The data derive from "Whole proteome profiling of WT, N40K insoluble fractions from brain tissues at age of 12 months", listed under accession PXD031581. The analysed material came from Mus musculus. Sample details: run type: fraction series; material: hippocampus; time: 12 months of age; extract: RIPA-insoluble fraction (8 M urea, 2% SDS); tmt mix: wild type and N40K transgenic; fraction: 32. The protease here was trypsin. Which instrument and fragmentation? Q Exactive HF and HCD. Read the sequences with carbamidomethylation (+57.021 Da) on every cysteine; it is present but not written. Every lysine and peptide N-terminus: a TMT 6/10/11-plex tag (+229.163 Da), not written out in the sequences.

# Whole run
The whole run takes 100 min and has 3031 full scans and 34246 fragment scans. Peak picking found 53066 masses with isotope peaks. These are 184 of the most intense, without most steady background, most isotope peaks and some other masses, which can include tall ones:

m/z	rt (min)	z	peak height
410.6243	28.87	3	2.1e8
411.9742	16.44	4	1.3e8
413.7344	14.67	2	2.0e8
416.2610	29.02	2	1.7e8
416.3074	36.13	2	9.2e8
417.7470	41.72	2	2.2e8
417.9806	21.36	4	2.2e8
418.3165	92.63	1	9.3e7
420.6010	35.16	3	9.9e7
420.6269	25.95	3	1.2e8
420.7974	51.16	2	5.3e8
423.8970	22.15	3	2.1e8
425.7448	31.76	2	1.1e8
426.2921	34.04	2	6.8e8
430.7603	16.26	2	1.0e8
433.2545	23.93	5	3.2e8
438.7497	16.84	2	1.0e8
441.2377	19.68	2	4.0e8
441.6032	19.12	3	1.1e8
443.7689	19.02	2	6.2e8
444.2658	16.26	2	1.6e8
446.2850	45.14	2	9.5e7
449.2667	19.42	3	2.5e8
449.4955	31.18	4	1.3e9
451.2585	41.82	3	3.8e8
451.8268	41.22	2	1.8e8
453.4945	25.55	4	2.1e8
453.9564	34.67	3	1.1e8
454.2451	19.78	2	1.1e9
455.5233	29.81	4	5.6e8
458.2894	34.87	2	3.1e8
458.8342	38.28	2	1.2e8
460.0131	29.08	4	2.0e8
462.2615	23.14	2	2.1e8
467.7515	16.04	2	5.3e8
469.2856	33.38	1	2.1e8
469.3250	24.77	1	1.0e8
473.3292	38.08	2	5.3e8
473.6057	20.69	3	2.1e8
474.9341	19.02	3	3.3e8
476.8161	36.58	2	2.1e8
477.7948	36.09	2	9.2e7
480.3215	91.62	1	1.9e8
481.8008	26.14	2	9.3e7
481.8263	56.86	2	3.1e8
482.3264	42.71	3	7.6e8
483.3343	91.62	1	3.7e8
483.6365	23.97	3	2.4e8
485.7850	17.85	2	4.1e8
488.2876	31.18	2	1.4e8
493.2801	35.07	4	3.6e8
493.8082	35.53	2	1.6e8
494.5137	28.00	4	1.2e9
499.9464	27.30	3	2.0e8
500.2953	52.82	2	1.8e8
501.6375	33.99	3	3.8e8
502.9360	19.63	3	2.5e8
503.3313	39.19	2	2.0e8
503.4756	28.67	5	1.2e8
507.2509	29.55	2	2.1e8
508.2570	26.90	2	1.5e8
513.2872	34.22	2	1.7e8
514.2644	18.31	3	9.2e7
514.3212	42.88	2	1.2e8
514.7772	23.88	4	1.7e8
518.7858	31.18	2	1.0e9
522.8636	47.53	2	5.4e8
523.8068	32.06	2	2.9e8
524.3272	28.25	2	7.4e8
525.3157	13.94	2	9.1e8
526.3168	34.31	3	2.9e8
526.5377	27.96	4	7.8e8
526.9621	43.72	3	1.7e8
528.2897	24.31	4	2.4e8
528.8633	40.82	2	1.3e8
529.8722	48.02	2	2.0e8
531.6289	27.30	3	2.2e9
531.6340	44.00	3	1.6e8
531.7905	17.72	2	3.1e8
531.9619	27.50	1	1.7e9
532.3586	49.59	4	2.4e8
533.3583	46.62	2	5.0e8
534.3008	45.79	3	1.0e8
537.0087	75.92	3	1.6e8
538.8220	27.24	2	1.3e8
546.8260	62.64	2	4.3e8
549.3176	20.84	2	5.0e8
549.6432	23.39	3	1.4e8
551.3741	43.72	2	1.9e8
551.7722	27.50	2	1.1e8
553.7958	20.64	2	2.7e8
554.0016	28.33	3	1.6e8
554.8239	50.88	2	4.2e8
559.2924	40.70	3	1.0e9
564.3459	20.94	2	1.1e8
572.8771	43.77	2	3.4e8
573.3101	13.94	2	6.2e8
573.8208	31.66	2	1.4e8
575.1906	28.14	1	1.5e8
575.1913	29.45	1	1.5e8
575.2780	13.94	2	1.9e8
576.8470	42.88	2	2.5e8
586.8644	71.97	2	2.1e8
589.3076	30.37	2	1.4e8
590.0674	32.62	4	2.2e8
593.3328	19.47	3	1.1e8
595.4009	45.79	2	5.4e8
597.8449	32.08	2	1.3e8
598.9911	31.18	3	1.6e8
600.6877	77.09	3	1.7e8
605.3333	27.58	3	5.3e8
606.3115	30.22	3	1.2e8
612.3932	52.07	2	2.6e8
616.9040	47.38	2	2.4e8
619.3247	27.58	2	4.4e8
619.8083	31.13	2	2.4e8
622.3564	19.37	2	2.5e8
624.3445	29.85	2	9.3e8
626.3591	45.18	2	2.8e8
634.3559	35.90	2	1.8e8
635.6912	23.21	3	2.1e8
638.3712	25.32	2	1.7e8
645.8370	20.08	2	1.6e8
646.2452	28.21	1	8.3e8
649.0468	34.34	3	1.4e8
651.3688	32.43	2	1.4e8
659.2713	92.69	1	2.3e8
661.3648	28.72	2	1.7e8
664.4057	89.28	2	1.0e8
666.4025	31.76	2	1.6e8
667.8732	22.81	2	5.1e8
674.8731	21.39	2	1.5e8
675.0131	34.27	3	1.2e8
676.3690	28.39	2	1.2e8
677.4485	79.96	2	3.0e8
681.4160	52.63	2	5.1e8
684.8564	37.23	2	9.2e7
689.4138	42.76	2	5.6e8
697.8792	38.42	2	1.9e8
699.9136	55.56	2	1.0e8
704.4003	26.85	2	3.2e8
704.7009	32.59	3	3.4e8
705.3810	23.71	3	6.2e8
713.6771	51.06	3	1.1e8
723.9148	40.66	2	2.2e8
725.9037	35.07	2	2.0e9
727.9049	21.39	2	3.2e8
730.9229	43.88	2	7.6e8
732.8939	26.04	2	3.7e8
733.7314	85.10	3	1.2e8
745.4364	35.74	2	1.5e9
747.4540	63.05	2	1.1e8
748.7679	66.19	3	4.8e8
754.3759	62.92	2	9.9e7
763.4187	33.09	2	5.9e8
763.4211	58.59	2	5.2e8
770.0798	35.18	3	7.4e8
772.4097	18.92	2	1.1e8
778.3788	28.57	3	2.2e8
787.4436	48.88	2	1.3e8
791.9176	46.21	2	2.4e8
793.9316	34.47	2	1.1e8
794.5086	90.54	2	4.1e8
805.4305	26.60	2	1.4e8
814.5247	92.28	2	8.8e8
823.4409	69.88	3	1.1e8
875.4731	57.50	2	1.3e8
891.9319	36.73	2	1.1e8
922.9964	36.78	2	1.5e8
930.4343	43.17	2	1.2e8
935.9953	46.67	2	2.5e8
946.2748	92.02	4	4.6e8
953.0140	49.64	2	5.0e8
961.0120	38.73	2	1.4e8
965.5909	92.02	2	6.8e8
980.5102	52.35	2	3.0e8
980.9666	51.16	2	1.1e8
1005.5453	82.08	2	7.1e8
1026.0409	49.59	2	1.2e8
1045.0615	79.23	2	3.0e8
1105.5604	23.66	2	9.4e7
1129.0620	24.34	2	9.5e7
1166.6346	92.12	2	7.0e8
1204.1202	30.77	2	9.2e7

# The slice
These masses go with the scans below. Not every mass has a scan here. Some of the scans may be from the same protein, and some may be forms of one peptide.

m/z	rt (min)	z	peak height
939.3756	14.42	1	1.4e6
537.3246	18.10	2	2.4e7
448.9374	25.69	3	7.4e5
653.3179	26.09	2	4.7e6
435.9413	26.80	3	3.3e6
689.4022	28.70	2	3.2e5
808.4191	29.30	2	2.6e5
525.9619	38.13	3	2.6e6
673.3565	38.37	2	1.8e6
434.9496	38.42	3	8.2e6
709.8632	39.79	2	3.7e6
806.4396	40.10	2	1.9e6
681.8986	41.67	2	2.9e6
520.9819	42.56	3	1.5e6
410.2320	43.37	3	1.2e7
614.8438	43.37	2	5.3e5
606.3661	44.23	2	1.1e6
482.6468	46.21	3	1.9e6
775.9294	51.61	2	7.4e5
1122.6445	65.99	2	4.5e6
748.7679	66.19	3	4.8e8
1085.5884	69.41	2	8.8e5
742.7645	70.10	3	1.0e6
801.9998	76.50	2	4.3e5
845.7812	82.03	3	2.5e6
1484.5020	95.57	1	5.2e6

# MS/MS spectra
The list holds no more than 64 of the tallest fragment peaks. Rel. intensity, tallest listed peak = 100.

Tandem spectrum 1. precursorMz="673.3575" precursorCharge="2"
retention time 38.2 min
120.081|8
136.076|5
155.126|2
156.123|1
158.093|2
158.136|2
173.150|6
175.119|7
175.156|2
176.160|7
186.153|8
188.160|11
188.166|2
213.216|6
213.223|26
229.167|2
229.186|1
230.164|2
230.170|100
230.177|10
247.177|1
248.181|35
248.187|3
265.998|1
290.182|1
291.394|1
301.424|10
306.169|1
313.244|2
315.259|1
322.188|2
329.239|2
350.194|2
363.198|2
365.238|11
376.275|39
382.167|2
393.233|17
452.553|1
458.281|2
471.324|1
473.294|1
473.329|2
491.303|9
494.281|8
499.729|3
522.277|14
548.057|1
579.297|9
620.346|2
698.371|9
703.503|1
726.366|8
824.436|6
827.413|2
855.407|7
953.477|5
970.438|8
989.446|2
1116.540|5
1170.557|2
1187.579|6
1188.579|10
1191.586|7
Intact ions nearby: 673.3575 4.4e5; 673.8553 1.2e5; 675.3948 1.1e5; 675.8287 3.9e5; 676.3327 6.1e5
Call: YEGFEDK (confident, 99%)
Protein: Autophagy-related protein 2 homolog B (Atg2b, Q80XK6)
Fragment assignments: cleaved tag (230.170) | y1 (376.275) | b1 (393.233) | b2 (522.277) | a1 (365.238) | y2 (491.303) | a4 (698.371) | b3 (579.297) | b6 (970.438) | a2 (494.281) | immonium F (120.081) | b4 (726.366) | b5 (855.407) | y5 (824.436) | y6 (953.477) | immonium Y (136.076) | y3 (620.346) | a5 (827.413) | y2-H2O (473.294)

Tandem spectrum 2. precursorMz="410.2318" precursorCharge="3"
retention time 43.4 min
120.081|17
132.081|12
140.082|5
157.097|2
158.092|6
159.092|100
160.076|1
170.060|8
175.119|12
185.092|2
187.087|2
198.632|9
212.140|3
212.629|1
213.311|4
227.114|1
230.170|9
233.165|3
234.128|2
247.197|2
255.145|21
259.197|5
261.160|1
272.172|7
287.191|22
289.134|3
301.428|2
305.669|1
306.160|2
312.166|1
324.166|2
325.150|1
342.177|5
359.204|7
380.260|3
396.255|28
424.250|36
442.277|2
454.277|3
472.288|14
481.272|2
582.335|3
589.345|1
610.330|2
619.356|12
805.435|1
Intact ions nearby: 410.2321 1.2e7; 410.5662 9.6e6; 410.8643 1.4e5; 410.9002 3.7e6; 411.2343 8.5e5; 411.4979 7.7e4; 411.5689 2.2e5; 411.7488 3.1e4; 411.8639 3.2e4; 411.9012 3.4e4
Call: GHWFLSPR (confident, 99%)
Protein: Phytanoyl-CoA hydroxylase-interacting protein-like (Phyhipl, Q8BGT8) (or a close relative)
Fragment assignments: immonium W (159.092) | b2 (424.250) | a2 (396.255) | b1 (287.191) | y2-NH3 (255.145) | immonium F (120.081) | y4 (472.288) | y5 (619.356) | y1 (175.119) | cleaved tag (230.170) | y3 (359.204) | y2 (272.172) | y1-NH3 (158.092) | a1 (259.197) | y3-NH3 (342.177) | int(FL-CO) (233.165) | a3 (582.335) | y4-H2O (454.277) | int(SP-CO) (157.097) | b3 (610.330) | int(SP) (185.092) | y6 (805.435) | int(FL) (261.160) | b3 2+ (305.669) | b2 2+ (212.629)

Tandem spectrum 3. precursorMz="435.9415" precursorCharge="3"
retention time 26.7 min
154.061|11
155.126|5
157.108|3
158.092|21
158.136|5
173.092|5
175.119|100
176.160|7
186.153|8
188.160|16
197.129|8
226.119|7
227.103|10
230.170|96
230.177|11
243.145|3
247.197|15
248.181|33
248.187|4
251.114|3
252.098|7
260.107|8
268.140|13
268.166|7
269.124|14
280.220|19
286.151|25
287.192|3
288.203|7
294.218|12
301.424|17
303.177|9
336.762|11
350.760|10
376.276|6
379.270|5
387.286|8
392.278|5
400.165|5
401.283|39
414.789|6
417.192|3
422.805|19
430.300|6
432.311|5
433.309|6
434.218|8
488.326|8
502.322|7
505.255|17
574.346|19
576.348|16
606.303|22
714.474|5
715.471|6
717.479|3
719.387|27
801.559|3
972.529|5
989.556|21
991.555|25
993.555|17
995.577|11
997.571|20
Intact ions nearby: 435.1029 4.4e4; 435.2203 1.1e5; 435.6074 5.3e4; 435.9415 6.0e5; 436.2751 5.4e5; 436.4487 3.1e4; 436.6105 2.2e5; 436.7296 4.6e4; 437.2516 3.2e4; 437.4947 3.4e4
Call: KLTAMQR (confident, 99%)
Protein: Calcium uptake protein 1, mitochondrial (Micu1, Q8VCX5)
Fragment assignments: y1 (175.119) | cleaved tag (230.170) | b3 2+ (401.283) | y6 (719.387) | y2-NH3 (286.151) | y5 (606.303) | y1-NH3 (158.092) | y4 (505.255) | b1 2+ (294.218) | b2 2+ (350.760) | y2 (303.177) | y3 (434.218) | b5 2+ (502.322) | b3-H2O 2+ (392.278) | b3 (801.559) | y3-NH3 (417.192) | y1-H2O (157.108)

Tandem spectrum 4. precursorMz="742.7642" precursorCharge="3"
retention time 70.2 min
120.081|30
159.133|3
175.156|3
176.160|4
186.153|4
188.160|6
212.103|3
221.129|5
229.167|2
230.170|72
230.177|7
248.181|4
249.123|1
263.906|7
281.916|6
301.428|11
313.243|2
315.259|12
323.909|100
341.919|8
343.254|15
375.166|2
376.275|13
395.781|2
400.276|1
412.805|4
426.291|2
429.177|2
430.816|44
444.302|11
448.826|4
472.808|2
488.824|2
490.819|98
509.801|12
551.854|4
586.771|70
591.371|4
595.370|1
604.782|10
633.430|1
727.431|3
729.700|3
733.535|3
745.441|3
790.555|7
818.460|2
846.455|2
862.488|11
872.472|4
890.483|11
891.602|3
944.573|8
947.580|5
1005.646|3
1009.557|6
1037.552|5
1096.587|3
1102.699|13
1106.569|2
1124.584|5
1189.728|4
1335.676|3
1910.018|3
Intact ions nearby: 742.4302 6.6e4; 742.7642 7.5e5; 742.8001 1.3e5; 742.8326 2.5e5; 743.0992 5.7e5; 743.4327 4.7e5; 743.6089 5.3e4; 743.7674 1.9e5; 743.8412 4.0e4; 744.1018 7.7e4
Call: LTFD(-h2o)TTFSPNTGKK (leaning, 80%) or LTFDTT(-h2o)FSPNTGKK (doubtful, 5%) or LTFDT(-h2o)TFSPNTGKK (doubtful, 5%)
The doubt is over which residue is modified.
Protein: Non-selective voltage-gated ion channel VDAC2 (Vdac2, Q60930)
Fragment assignments (first sequence): cleaved tag (230.170) | immonium F (120.081) | b1 (343.254) | y1 (376.275) | y6 (1102.699) | a1 (315.259) | b6 (890.483) | b2 (444.302) | a6 (862.488) | y3 (790.555) | a7 (1009.557) | b7 (1037.552) | b8 (1124.584) | b6-H2O (872.472) | b3 (591.371) | y7 (1189.728) | y6 2+ (551.854) | y4 (891.602) | y5 (1005.646) | a8 (1096.587) | y2 (733.535) | b10 (1335.676) | int(PNTGK) (727.431) | y3 2+ (395.781) | y11 2+ (818.460) | b2-H2O (426.291) | b8-H2O (1106.569) | y7 2+ (595.370)

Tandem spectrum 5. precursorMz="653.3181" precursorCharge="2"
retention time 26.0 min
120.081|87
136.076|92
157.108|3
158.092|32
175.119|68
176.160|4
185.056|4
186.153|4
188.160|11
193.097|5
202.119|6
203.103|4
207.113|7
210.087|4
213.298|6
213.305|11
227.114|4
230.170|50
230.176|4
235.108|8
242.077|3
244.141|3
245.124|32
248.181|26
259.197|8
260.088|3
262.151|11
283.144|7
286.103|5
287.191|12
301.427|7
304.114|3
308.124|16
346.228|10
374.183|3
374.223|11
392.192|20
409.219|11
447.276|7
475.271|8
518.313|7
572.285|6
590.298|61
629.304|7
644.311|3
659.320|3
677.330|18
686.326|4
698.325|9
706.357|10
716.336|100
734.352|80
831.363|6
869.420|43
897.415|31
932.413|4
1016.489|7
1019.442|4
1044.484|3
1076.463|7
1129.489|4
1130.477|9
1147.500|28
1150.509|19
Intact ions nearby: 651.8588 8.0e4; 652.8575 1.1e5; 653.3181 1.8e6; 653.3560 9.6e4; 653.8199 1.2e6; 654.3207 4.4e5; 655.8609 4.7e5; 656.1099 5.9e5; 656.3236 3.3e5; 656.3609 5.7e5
Call: GSTDSGYFSR (confident, 99%)
Protein: Transcription factor HIVEP2 (Hivep2, Q3UHF7) (or a close relative)
Fragment assignments: y6 (716.336) | immonium Y (136.076) | immonium F (120.081) | b6 (734.352) | y1 (175.119) | b4 (590.298) | cleaved tag (230.170) | a7 (869.420) | y2-NH3 (245.124) | y1-NH3 (158.092) | b7 (897.415) | y3-NH3 (392.192) | b5 (677.330) | int(SGY) (308.124) | b1 (287.191) | y2 (262.151) | b2 (374.223) | y3 (409.219) | a6 (706.357) | a2 (346.228) | y6-H2O (698.325) | int(FS) (235.108) | b3 (475.271) | a1 (259.197) | a8 (1016.489) | int(FS-CO) (207.113) | y5 (629.304) | a3 (447.276) | y4 (572.285) | y7 (831.363) | int(STD-H2O) (286.103) | y9 (1019.442) | y8 (932.413) | b5-H2O (659.320) | int(STD) (304.114) | y2-H2O (244.141) | precursor-H2O 2+ (644.311) | int(DSG) (260.088) | y1-H2O (157.108) | int(DSG-H2O) (242.077) | b8 (1044.484)

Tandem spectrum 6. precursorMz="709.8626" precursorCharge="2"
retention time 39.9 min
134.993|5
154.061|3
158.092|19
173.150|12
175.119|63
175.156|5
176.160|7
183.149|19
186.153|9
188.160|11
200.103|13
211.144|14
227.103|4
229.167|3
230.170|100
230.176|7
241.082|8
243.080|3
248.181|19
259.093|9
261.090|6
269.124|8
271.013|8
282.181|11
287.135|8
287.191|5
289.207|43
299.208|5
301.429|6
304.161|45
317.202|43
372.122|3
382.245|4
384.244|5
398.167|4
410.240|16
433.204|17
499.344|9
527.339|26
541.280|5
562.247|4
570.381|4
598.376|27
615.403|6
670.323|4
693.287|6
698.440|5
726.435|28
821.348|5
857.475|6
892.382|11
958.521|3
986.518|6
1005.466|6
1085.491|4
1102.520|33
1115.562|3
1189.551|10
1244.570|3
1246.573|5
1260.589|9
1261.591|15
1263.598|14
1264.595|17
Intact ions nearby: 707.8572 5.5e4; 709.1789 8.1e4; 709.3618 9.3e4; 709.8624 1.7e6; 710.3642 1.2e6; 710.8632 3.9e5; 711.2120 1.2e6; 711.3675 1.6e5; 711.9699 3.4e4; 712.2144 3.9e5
Call: SPLAQMEEER (confident, 99%)
Protein: Septin-7 (Septin7, O55131)
Fragment assignments: cleaved tag (230.170) | y1 (175.119) | y2 (304.161) | b1 (317.202) | a1 (289.207) | y9 (1102.520) | b5 (726.435) | b4 (598.376) | b3 (527.339) | int(PL-CO) (183.149) | y1-NH3 (158.092) | y3 (433.204) | int(PLAQ) (410.240) | int(PL) (211.144) | int(AQ) (200.103) | y7 (892.382) | int(PLA) (282.181) | a3 (499.344) | int(EE) (259.093) | y2-NH3 (287.135) | int(EE-H2O) (241.082) | y8 (1005.466) | y5 (693.287) | int(ME) (261.090) | b6 (857.475) | b7 (986.518) | int(PLAQM) (541.280) | a5 (698.440) | y6 (821.348) | int(PLAQME) (670.323) | y4 (562.247) | a4 (570.381) | y9-NH3 (1085.491) | a7 (958.521) | b8 (1115.562) | int(ME-H2O) (243.080)

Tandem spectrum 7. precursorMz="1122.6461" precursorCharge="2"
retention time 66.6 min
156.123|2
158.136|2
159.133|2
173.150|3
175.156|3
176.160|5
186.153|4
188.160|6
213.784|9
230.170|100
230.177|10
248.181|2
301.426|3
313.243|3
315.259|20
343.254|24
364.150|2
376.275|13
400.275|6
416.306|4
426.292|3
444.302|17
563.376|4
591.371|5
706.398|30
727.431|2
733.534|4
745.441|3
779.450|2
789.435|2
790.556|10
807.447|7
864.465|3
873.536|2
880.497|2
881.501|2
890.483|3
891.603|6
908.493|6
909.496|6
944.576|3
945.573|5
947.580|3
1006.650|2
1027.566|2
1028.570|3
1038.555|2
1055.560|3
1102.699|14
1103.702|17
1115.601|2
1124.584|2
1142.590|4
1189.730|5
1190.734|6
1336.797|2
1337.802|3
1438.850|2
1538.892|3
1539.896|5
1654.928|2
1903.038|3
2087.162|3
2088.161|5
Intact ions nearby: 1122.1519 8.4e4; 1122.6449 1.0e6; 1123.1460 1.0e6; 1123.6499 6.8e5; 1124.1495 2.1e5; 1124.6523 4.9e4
Call: LTFDTTFSPNTGKK (confident, 99%)
Protein: Non-selective voltage-gated ion channel VDAC2 (Vdac2, Q60930)
Fragment assignments: cleaved tag (230.170) | b4 (706.398) | b1 (343.254) | a1 (315.259) | y6 iso1 (1103.702) | b2 (444.302) | y6 (1102.699) | y1 (376.275) | y3 (790.556) | b5 (807.447) | y4 (891.603) | y7 iso1 (1190.734) | b6 iso1 (909.496) | b6 (908.493) | b3 (591.371) | y7 (1189.730) | y10 iso1 (1539.896) | a2 (416.306) | a3 (563.376) | y2 (733.534) | b8 (1142.590) | b6-H2O (890.483) | b7 (1055.560) | y8 iso1 (1337.802) | y10 (1538.892) | a7 iso1 (1028.570) | b2-H2O (426.292) | b8-H2O (1124.584) | a7 (1027.566) | a6 (880.497) | a6 iso1 (881.501) | y8 (1336.797) | int(TFD) (364.150) | a5 (779.450) | int(PNTGK) (727.431) | b5-H2O (789.435)

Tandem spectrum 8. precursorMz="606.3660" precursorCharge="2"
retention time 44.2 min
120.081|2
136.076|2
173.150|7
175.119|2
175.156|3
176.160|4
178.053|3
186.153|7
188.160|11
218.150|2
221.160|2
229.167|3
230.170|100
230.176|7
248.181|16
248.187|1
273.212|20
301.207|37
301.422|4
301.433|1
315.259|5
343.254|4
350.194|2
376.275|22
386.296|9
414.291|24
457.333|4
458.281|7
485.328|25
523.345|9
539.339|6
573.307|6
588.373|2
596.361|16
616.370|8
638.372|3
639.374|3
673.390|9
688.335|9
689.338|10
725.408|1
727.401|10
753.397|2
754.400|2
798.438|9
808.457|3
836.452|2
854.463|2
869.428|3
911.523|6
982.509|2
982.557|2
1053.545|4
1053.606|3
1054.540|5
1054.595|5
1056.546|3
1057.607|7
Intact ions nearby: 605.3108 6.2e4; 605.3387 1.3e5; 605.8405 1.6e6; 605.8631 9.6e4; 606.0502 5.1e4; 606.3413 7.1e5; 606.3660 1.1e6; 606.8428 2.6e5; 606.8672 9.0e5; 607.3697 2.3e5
Call: ALAMGYK (confident, 99%)
Protein: Trifunctional enzyme subunit beta, mitochondrial (Hadhb, Q99JY0)
Fragment assignments: cleaved tag (230.170) | b1 (301.207) | b3 (485.328) | b2 (414.291) | y1 (376.275) | a1 (273.212) | y3 (596.361) | y4 (727.401) | a2 (386.296) | y5 (798.438) | b5 (673.390) | b4 (616.370) | y2 (539.339) | y6 (911.523) | a3 (457.333) | a6 (808.457) | b6 (836.452) | a4 (588.373) | immonium Y (136.076)

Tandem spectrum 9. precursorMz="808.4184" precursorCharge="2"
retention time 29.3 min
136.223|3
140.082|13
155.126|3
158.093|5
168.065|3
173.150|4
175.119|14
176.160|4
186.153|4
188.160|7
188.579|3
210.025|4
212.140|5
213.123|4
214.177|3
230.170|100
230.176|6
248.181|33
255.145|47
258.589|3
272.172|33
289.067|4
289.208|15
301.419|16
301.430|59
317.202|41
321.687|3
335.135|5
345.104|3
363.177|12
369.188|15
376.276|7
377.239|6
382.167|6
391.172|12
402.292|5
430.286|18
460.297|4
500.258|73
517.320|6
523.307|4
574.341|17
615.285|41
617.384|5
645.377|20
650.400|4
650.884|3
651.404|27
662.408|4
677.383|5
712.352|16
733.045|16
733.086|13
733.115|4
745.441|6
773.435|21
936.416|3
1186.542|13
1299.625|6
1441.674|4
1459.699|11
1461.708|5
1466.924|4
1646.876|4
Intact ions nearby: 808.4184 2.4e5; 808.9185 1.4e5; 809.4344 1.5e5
Call: SLSGAQIDDNNPR (confident, 99%)
Protein: Dihydropyrimidinase-related protein 1 (Crmp1, P97427)
Fragment assignments: cleaved tag (230.170) | y4 (500.258) | y2-NH3 (255.145) | y5 (615.285) | b1 (317.202) | y2 (272.172) | b6 (773.435) | b5 (645.377) | b2 (430.286) | b4 (574.341) | a1 (289.208) | y3-NH3 (369.188) | y1 (175.119) | y11 (1186.542) | a6 (745.441) | y12 (1299.625) | b3 (517.320) | a2 (402.292) | y1-NH3 (158.093) | a5 (617.384) | int(DDN) (345.104)

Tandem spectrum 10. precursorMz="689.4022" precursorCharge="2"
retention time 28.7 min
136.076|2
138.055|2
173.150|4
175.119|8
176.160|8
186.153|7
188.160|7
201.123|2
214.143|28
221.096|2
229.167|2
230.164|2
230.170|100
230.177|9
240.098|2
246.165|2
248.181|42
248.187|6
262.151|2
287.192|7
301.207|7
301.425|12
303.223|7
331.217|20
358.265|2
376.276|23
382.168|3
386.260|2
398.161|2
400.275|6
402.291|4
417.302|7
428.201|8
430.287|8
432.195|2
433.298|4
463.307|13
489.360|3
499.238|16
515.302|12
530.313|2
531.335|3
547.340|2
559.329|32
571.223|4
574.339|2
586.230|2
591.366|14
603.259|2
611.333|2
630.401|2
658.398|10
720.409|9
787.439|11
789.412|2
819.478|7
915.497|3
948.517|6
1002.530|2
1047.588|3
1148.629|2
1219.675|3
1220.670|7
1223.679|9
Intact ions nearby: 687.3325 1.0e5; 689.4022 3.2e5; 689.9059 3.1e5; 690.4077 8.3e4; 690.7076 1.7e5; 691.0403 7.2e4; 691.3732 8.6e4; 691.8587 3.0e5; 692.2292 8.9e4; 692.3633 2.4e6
Call: TVQ(deam)VEQSK (confident, 99%)
Protein: Septin-7 (Septin7, O55131)
Fragment assignments: cleaved tag (230.170) | b3 (559.329) | y1 (376.276) | b1 (331.217) | y3 (591.366) | y2 (463.307) | b5 (787.439) | b4 (658.398) | y4 (720.409) | b2 (430.287) | y5 (819.478) | a1 (303.223) | y6 (948.517) | a2 (402.291) | a3 (531.335) | b6 (915.497) | y7 (1047.588) | y3-NH3 (574.339) | a4 (630.401) | b7 (1002.530) | y1-H2O (358.265)

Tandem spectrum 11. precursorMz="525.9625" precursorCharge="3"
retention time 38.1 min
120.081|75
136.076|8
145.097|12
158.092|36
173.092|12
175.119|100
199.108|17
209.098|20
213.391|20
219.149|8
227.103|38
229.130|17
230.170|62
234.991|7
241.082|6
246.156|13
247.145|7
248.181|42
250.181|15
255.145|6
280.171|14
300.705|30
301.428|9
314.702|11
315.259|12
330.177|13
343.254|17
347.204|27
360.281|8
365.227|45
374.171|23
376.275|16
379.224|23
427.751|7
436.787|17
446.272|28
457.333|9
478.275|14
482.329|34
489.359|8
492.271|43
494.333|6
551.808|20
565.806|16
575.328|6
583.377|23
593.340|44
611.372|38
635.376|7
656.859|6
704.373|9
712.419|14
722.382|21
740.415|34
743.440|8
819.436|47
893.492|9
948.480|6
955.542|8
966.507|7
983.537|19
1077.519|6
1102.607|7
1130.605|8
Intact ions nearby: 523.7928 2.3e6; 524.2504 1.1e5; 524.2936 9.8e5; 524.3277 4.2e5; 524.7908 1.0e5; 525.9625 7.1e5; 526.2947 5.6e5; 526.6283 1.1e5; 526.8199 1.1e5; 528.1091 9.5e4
Call: LREEPEFVTAR (confident, 99%)
Protein: Protein turtle homolog B (Igsf9b, E9PZ19)
Fragment assignments: y1 (175.119) | immonium F (120.081) | cleaved tag (230.170) | y7 (819.436) | y5 (593.340) | b6 2+ (492.271) | b3-NH3 (611.372) | int(EP) (227.103) | y1-NH3 (158.092) | b2-NH3 (482.329) | b4-NH3 (740.415) | y4 (446.272) | y3 (347.204) | int(PEF) (374.171) | b4 2+ (379.224) | y6 (722.382) | b6 (983.537) | y2-NH3 (229.130) | int(EP-CO) (199.108) | b1 (343.254) | b7 2+ (565.806) | b2 2+ (250.181) | y3-NH3 (330.177) | y2 (246.156) | int(TA-CO) (145.097) | a1 (315.259) | int(TA) (173.092) | b3 2+ (314.702) | y6-H2O (704.373) | int(FV-CO) (219.149) | a6 (955.542) | b7 (1130.605) | int(FV) (247.145) | b6-NH3 (966.507) | b5 2+ (427.751) | a7 (1102.607) | y5-H2O (575.328) | y8 (948.480) | y9 (1077.519) | b9-H2O 2+ (656.859)

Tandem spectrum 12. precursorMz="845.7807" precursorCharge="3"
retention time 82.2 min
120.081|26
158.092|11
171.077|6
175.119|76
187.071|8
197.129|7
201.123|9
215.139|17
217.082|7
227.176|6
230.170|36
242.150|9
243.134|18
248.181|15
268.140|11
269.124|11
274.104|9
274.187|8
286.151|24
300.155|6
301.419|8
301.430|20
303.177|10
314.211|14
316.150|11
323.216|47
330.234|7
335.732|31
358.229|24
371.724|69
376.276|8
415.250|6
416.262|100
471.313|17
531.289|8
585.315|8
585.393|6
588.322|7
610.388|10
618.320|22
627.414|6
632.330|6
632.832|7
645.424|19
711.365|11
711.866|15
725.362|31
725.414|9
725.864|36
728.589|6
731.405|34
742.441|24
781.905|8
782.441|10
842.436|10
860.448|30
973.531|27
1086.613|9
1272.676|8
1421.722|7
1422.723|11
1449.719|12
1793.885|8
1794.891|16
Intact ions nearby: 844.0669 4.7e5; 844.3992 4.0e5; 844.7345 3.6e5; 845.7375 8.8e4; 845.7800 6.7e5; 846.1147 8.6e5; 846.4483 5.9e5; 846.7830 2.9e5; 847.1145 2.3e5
Call: QLRDGFTSEGEILEISDIQR (confident, 99%)
Protein: IgLON family member 5 (Iglon5, Q8HW98)
Fragment assignments: y3 (416.262) | y1 (175.119) | b4 2+ (371.724) | cleaved tag (230.170) | b11 2+ iso1 (725.864) | y6 (731.405) | b11 2+ (725.362) | y7 (860.448) | y8 (973.531) | immonium F (120.081) | y2-NH3 (286.151) | b4 (742.441) | b1 (358.229) | y5 (618.320) | int(EI) (243.134) | int(EI-CO) (215.139) | b2 (471.313) | y16 iso1 (1794.891) | b3 2+ (314.211) | b11 (1449.719) | int(ISD) (316.150) | y1-NH3 (158.092) | a11 iso1 (1422.723) | b3-NH3 (610.388) | y7-H2O (842.436) | b5-NH3 (782.441) | y2 (303.177) | int(IQ) (242.150) | b4-NH3 (725.414) | int(SEG) (274.104) | int(IS) (201.123) | y9 (1086.613) | y11 (1272.676) | int(EG) (187.071) | b12 2+ (781.905) | y16 (1793.885) | y4 (531.289) | a11 (1421.722) | a1 (330.234) | b9 2+ iso1 (632.832) | int(SE) (217.082) | b9 2+ (632.330) | b3 (627.414) | int(GEI) (300.155) | int(IL) (227.176)

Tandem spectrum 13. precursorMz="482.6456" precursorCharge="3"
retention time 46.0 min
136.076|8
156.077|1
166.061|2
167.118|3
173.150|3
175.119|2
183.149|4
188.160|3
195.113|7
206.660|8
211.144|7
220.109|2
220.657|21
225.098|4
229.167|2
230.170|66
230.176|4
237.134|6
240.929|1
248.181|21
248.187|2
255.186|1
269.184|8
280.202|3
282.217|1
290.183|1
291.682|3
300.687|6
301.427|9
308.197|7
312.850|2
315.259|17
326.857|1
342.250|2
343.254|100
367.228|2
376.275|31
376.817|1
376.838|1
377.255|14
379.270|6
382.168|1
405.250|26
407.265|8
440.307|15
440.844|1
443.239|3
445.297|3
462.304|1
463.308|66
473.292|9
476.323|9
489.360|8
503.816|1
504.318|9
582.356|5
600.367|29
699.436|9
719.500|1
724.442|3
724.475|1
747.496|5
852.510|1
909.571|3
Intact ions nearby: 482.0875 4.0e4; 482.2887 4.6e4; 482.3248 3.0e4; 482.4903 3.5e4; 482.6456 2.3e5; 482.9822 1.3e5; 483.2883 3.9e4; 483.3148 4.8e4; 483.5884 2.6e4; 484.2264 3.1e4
Call: IPPPLVHSK (confident, 99%)
Protein: Creatine kinase U-type, mitochondrial (Ckmt1, P30275)
Fragment assignments: b1 (343.254) | y2 (463.308) | cleaved tag (230.170) | y1 (376.275) | y3 (600.367) | int(PPPL) (405.250) | a1 (315.259) | b2 (440.307) | int(PPPLV) (504.318) | y4 (699.436) | int(PPLV) (407.265) | int(PP) (195.113) | int(PPL) (308.197) | int(PL) (211.144) | y3 2+ (300.687) | int(VH) (237.134) | y3-H2O (582.356) | b5 (747.496) | int(PL-CO) (183.149) | int(HS) (225.098) | int(PP-CO) (167.118) | y6 (909.571) | y2-H2O (445.297) | y3-H2O 2+ (291.682) | y7 2+ (503.816) | a5 (719.500)

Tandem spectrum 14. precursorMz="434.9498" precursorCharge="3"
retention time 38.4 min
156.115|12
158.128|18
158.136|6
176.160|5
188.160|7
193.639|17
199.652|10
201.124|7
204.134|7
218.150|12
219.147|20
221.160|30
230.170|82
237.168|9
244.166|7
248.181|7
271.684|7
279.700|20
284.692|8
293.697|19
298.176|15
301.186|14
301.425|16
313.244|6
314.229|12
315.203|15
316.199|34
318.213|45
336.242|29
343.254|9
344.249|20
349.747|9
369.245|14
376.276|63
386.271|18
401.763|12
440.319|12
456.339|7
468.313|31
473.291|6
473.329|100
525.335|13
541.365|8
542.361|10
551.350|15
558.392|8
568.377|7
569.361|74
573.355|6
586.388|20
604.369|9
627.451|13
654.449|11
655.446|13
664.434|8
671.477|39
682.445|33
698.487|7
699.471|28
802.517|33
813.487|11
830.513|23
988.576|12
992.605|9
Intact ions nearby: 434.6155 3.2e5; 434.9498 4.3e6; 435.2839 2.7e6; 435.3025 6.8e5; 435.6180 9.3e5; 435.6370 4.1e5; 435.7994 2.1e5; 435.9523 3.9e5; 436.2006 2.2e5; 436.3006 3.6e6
Call: RVTIMPK (fairly confident, 95%)
Protein: Histone H3.3 (H3-3a, P84244) (or a close relative)
Fragment assignments: y2 (473.329) | cleaved tag (230.170) | b3-NH3 (569.361) | y1 (376.276) | a4 (671.477) | b4-NH3 (682.445) | a5 (802.517) | b2-NH3 (468.313) | b4 (699.471) | b5 (830.513) | b3 (586.388) | b3 2+ (293.697) | b1 (386.271) | b1 2+ (193.639) | b5-NH3 (813.487) | y3 (604.369) | y2 2+ (237.168) | a3 (558.392) | b3-H2O 2+ (284.692) | b3-H2O (568.377)

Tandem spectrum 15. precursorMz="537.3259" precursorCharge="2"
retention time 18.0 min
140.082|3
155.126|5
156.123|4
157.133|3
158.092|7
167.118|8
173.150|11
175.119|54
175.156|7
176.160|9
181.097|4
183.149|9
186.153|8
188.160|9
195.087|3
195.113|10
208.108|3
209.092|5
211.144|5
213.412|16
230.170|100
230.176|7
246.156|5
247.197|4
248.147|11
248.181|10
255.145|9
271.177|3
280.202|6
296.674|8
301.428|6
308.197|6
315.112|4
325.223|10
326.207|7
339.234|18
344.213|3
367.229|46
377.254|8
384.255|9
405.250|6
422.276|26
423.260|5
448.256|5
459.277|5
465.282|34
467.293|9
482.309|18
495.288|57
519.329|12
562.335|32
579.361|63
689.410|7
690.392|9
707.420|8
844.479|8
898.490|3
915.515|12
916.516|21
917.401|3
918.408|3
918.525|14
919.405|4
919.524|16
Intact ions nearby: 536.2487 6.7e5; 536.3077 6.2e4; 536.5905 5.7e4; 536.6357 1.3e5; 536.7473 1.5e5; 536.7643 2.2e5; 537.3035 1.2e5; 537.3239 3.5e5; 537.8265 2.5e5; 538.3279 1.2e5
Call: HQPPPIR (fairly confident, 95%)
Protein: Dihydropyrimidinase-related protein 1 (Crmp1, P97427)
Fragment assignments: cleaved tag (230.170) | y5 (579.361) | b2 (495.288) | y1 (175.119) | b1 (367.229) | y4-NH3 (465.282) | y5-NH3 (562.335) | a1 (339.234) | y4 (482.309) | int(PP) (195.113) | int(PI-CO) (183.149) | y6-NH3 (690.392) | a2 (467.293) | y6 (707.420) | int(PP-CO) (167.118) | y1-NH3 (158.092) | int(PPPI) (405.250) | int(PPI) (308.197) | int(PI) (211.144) | y2-NH3 (271.177)

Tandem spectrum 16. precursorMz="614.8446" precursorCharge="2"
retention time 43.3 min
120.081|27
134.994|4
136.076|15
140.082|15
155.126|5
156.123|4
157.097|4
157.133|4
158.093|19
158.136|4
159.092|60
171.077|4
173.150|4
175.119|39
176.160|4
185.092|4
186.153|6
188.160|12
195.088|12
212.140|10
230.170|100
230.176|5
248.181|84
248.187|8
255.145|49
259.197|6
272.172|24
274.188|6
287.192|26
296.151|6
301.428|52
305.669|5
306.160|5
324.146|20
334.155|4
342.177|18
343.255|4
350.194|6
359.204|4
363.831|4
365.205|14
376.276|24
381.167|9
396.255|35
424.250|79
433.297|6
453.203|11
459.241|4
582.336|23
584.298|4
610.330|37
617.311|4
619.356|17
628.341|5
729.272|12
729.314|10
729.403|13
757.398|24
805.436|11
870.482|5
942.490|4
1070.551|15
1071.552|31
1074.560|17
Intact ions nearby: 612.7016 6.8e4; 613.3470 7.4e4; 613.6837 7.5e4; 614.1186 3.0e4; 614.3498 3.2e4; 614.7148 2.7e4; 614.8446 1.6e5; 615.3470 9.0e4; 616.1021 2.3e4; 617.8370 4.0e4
The same neutral mass as scan 2, in a different charge state and at about the same time. The peaks in common include scan 2's b1, b2, b3, y1, y2, y3, y5 and y6.
Call: GHWFLSPR (confident, 99%)
Protein: Phytanoyl-CoA hydroxylase-interacting protein-like (Phyhipl, Q8BGT8) (or a close relative)
Fragment assignments: cleaved tag (230.170) | b2 (424.250) | immonium W (159.092) | y2-NH3 (255.145) | y1 (175.119) | b3 (610.330) | a2 (396.255) | immonium F (120.081) | b1 (287.192) | b4 (757.398) | y2 (272.172) | a3 (582.336) | int(HW) (324.146) | y1-NH3 (158.093) | y3-NH3 (342.177) | y5 (619.356) | a4 (729.403) | y6 (805.436) | int(HW-CO) (296.151) | a1 (259.197) | int(WF-CO) (306.160) | b5 (870.482) | y3 (359.204) | int(SP) (185.092) | y7 (942.490) | int(SP-CO) (157.097) | int(WF) (334.155) | int(HWFL) (584.298)

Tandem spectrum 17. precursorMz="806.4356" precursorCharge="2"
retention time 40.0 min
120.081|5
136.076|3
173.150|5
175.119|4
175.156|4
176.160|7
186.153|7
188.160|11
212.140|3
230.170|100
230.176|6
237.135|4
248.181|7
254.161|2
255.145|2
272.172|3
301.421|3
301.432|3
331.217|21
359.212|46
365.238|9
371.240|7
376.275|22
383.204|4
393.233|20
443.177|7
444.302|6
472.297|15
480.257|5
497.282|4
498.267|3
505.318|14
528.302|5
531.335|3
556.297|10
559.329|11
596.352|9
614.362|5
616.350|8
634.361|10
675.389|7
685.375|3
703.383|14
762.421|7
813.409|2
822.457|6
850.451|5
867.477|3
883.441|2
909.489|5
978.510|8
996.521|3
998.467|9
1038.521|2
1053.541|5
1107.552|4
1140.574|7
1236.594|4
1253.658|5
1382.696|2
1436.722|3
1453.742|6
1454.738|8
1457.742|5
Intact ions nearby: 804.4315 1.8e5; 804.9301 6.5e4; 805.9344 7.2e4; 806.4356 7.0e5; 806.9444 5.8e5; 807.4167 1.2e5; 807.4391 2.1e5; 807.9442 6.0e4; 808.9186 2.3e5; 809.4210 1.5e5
Call: ELSGSFQEEK (confident, 99%)
Protein: Autophagy-related protein 2 homolog B (Atg2b, Q80XK6)
Fragment assignments: cleaved tag (230.170) | b1 (359.212) | y1 (376.275) | a1 (331.217) | b2 (472.297) | b5 (703.383) | y2 (505.318) | b3 (559.329) | y3 (634.361) | b7 (978.510) | b4 (616.350) | a5 (675.389) | y4 (762.421) | y8 (1140.574) | a6 (822.457) | a2 (444.302) | y5 (909.489) | immonium F (120.081) | y7 (1053.541) | b6 (850.451) | y9 (1253.658) | b8 (1107.552) | b9 (1236.594) | y6 (996.521) | b5-H2O (685.375) | a3 (531.335)

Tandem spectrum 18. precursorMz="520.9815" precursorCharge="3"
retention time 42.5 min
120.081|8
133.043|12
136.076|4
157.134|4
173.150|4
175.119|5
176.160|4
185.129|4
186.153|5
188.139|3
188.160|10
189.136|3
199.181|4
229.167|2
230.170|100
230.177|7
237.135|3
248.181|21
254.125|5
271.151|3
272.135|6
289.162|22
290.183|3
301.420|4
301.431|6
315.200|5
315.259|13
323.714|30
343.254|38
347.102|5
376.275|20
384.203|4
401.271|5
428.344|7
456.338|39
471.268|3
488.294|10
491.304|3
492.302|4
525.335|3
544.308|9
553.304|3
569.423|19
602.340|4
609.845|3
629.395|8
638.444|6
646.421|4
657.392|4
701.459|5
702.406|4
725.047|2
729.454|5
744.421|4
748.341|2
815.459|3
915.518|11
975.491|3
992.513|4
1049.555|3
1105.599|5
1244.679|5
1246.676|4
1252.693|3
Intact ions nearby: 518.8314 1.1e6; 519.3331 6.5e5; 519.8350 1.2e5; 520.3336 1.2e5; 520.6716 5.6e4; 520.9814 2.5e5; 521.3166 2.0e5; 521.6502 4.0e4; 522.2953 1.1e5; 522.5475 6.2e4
Call: LILCADNRK (confident, 99%)
Protein: Diacylglycerol kinase delta (Dgkd, E9PUQ8)
Fragment assignments: cleaved tag (230.170) | b2 (456.338) | b1 (343.254) | y3 2+ (323.714) | y1 (376.275) | b3 (569.423) | a1 (315.259) | immonium C(cam) (133.043) | b6 (915.518) | y3-NH3 (629.395) | a2 (428.344) | b4 (729.454) | y3-NH3 2+ (315.200) | y7 (1105.599) | a4 (701.459) | int(CAD) (347.102) | y3 (646.421) | y6 (992.513) | y4-NH3 (744.421) | y6-NH3 (975.491) | y5-NH3 (815.459) | y8 2+ (609.845) | y7 2+ (553.304) | int(NR) (271.151)

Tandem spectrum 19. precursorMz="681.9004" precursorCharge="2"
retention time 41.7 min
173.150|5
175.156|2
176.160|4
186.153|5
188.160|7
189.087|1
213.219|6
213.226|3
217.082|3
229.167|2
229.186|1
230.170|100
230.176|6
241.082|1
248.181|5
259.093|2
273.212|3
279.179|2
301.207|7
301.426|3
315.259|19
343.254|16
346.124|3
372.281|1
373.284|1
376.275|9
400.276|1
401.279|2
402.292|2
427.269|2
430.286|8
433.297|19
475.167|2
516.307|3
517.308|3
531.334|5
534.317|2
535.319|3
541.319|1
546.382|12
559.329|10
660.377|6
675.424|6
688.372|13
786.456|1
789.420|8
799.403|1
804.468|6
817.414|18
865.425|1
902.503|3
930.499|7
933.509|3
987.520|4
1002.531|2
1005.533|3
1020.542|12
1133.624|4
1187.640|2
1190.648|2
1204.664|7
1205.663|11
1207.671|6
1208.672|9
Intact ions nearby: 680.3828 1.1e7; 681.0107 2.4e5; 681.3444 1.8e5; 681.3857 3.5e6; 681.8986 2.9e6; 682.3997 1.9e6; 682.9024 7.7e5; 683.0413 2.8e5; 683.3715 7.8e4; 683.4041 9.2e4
Call: ISEEELGK (confident, 99%)
Protein: Ankyrin repeat and sterile alpha motif domain-containing protein 1B (Anks1b, Q8BIZ1)
Fragment assignments: cleaved tag (230.170) | y2 (433.297) | a1 (315.259) | b5 (817.414) | b1 (343.254) | b4 (688.372) | y3 (546.382) | y7 (1020.542) | b3 (559.329) | y1 (376.275) | a5 (789.420) | b2 (430.286) | b6 (930.499) | y4 (675.424) | a4 (660.377) | y5 (804.468) | a3 (531.334) | b7 (987.520) | int(SEE) (346.124) | int(SE) (217.082) | a6 (902.503) | y6 (933.509) | int(SEEE) (475.167) | int(EE) (259.093) | y7-H2O (1002.531) | a2 (402.292) | int(SE-CO) (189.087) | b3-H2O (541.319) | y5-H2O (786.456) | b5-H2O (799.403) | int(EE-H2O) (241.082)

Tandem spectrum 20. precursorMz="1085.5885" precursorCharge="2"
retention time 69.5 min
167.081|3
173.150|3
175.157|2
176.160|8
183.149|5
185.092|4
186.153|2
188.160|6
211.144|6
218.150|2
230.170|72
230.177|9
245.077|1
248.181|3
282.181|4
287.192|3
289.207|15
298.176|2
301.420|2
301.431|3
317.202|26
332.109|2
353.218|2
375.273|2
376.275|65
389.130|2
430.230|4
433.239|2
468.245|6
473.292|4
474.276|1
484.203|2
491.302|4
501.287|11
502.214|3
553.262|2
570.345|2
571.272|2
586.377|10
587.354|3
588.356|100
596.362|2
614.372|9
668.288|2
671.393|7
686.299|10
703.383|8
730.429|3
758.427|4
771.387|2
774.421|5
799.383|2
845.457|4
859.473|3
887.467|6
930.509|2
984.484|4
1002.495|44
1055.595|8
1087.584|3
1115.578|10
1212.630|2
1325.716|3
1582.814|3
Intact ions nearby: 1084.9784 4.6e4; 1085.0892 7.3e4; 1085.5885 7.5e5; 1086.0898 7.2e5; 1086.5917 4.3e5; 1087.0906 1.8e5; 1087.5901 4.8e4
Call: SPSLGSEDLPLAADPDK (confident, 99%)
Protein: Transcription factor HIVEP2 (Hivep2, Q3UHF7)
Fragment assignments: y3 (588.356) | cleaved tag (230.170) | y1 (376.275) | b8 (1002.495) | b1 (317.202) | a1 (289.207) | b3 (501.287) | b9 (1115.578) | a4 (586.377) | b4 (614.372) | y8 (1055.595) | y4 (703.383) | b5 (671.393) | int(LP) (211.144) | int(PLAAD) (468.245) | b7 (887.467) | int(LP-CO) (183.149) | y5 (774.421) | y2 (491.302) | int(PLA) (282.181) | a3 (473.292) | int(PS) (185.092) | b6 (758.427) | b8-H2O (984.484) | y6 (845.457) | a6 (730.429) | a9 (1087.584) | b14 (1582.814) | int(PS-H2O) (167.081) | b11 (1325.716) | a7 (859.473) | int(PSL) (298.176) | int(PSLGSE) (571.272) | int(GSED) (389.130) | int(SED) (332.109) | y3-H2O (570.345) | b10 (1212.630) | int(PLAA) (353.218) | b4-H2O (596.362) | int(ED) (245.077) | y2-NH3 (474.276)

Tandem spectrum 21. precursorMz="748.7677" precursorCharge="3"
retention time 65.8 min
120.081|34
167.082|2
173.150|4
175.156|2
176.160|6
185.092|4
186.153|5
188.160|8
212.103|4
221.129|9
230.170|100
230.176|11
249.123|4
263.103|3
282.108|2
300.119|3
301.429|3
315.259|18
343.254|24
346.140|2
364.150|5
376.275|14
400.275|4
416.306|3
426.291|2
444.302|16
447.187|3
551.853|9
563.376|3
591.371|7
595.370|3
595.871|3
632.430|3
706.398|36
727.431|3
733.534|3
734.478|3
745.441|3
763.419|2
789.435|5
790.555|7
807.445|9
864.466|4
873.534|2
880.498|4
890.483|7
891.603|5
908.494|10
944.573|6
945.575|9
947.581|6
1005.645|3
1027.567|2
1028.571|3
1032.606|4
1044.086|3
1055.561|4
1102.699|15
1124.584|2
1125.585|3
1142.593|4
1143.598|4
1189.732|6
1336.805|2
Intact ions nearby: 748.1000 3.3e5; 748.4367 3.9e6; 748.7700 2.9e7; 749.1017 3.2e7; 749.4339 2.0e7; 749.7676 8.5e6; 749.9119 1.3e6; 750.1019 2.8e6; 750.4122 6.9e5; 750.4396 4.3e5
Same neutral mass as scan 7, at another charge. Shared peaks include that scan's b8, y1, y2, y3, y4, y6, y7 and y8.
Call: LTFDTTFSPNTGKK (confident, 99%)
Protein: Non-selective voltage-gated ion channel VDAC2 (Vdac2, Q60930)
Fragment assignments: cleaved tag (230.170) | b4 (706.398) | immonium F (120.081) | b1 (343.254) | a1 (315.259) | b2 (444.302) | y6 (1102.699) | y1 (376.275) | b6 (908.494) | y6 2+ (551.853) | b5 (807.445) | int(TF-CO) (221.129) | y3 (790.555) | b3 (591.371) | b6-H2O (890.483) | y7 (1189.732) | int(TFD) (364.150) | y4 (891.603) | b5-H2O (789.435) | int(TF) (249.123) | b8 iso1 (1143.598) | b7 (1055.561) | int(PN) (212.103) | a6 (880.498) | int(SP) (185.092) | b8 (1142.593) | int(FD) (263.103) | y5 (1005.645) | a2 (416.306) | y7 2+ iso1 (595.871) | a3 (563.376) | int(PNTGK) (727.431) | b8-H2O iso1 (1125.585) | y7 2+ (595.370) | y2 (733.534) | a7 iso1 (1028.571) | int(SP-H2O) (167.082) | b2-H2O (426.291) | a7 (1027.567) | b8-H2O (1124.584) | y8 (1336.805) | int(TFD-H2O) (346.140)

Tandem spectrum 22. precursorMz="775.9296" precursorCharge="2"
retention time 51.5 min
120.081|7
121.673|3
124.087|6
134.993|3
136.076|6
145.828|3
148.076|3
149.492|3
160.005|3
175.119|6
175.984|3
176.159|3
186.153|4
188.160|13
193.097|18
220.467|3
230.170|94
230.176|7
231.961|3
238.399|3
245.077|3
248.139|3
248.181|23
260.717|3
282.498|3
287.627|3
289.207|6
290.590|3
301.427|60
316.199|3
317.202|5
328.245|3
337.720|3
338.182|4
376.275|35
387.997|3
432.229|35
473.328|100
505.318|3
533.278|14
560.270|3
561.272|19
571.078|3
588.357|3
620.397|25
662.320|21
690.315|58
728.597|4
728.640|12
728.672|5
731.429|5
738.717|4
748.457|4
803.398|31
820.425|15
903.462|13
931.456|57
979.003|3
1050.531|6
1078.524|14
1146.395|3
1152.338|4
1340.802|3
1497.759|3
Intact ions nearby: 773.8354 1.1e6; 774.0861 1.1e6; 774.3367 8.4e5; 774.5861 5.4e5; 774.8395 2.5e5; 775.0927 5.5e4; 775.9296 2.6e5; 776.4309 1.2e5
Call: SDEELQFPK (confident, 99%)
Protein: Protein spire homolog 1 (Spire1, Q52KF3)
Fragment assignments: y2 (473.328) | cleaved tag (230.170) | b4 (690.315) | b6 (931.456) | b2 (432.229) | y1 (376.275) | b5 (803.398) | y3 (620.397) | a4 (662.320) | b3 (561.272) | b7 (1078.524) | a3 (533.278) | a6 (903.462) | immonium F (120.081) | a1 (289.207) | a7 (1050.531) | y4-NH3 (731.429) | b1 (317.202) | y4 (748.457) | int(DE) (245.077)

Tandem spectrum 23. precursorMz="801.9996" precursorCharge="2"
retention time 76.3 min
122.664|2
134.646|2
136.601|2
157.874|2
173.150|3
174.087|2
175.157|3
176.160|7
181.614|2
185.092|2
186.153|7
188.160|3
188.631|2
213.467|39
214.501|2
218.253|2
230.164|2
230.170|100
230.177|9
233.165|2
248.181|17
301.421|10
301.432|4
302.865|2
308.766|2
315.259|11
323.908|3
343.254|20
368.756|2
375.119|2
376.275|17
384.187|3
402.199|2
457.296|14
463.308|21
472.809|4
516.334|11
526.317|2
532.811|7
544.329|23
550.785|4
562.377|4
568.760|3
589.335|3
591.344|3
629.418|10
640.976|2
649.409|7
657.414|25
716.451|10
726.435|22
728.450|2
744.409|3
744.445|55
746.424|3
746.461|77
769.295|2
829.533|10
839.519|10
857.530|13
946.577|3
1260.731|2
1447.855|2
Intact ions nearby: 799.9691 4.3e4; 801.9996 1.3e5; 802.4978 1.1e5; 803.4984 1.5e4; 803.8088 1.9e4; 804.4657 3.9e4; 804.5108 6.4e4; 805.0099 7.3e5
Call: LNSLSIPSVSK (confident, 99%)
Protein: Guided entry of tail-anchored proteins factor CAMLG (Camlg, P49070)
Fragment assignments: cleaved tag (230.170) | y5 (746.461) | b5 (744.445) | b4 (657.414) | b3 (544.329) | b5-H2O (726.435) | y2 (463.308) | b1 (343.254) | y1 (376.275) | b2 (457.296) | b6 (857.530) | a3 (516.334) | a1 (315.259) | a5 (716.451) | a6 (829.533) | a4 (629.418) | b6-H2O (839.519) | y4 (649.409) | y3 (562.377) | y7 (946.577) | y10 (1260.731) | b3-H2O (526.317) | y5-H2O (728.450) | int(PS) (185.092) | int(NSLS) (402.199)

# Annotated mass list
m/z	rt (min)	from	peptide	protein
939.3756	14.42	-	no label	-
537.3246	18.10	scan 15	HQPPPIR	Crmp1
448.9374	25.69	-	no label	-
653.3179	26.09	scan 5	GSTDSGYFSR	Hivep2 (or a close relative)
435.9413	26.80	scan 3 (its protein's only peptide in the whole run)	KLTAMQR	Micu1 (rests on one peptide)
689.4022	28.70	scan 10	TVQ(deam)VEQSK	Septin7
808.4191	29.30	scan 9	SLSGAQIDDNNPR	Crmp1
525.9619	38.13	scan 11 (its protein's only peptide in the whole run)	LREEPEFVTAR	Igsf9b (rests on one peptide)
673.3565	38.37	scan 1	YEGFEDK	Atg2b
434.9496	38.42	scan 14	RVTIMPK	H3-3a (or a close relative)
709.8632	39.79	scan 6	SPLAQMEEER	Septin7
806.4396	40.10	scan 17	ELSGSFQEEK	Atg2b
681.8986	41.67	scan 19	ISEEELGK	Anks1b
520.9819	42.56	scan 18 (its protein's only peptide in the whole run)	LILCADNRK	Dgkd (rests on one peptide)
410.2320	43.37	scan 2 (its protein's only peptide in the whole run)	GHWFLSPR	Phyhipl (or a close relative) (rests on one peptide)
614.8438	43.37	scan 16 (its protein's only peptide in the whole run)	GHWFLSPR	Phyhipl (or a close relative) (rests on one peptide)
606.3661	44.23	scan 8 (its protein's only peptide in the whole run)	ALAMGYK	Hadhb (rests on one peptide)
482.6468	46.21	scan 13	IPPPLVHSK	Ckmt1
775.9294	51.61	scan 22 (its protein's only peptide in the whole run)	SDEELQFPK	Spire1 (rests on one peptide)
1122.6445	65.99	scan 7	LTFDTTFSPNTGKK	Vdac2
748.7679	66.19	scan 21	LTFDTTFSPNTGKK	Vdac2
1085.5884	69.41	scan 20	SPSLGSEDLPLAADPDK	Hivep2
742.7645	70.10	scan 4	LTFD(-h2o)TTFSPNTGKK (site uncertain)	Vdac2
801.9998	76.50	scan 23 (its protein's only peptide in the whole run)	LNSLSIPSVSK	Camlg (rests on one peptide)
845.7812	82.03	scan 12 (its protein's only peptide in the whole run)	QLRDGFTSEGEILEISDIQR	Iglon5 (rests on one peptide)
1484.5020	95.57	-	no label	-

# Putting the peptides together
- Scans 1 and 17: 2 peptides of Autophagy-related protein 2 homolog B (Atg2b, Q80XK6). These scans cover residues 809-818 and 1098-1104 of its 2075 residues.
- Scans 5 and 20: 2 peptides of Transcription factor HIVEP2 (Hivep2, Q3UHF7). These scans cover residues 394-403 and 762-778 of its 2430 residues. 1 of the peptides could also come from a close relative.
- Scans 6 and 10: 2 peptides of Septin-7 (Septin7, O55131). These scans cover residues 89-96 and 333-342 of its 436 residues.
- Scans 9 and 15: 2 peptides of Dihydropyrimidinase-related protein 1 (Crmp1, P97427). These scans cover residues 526-532 and 540-552 of its 572 residues.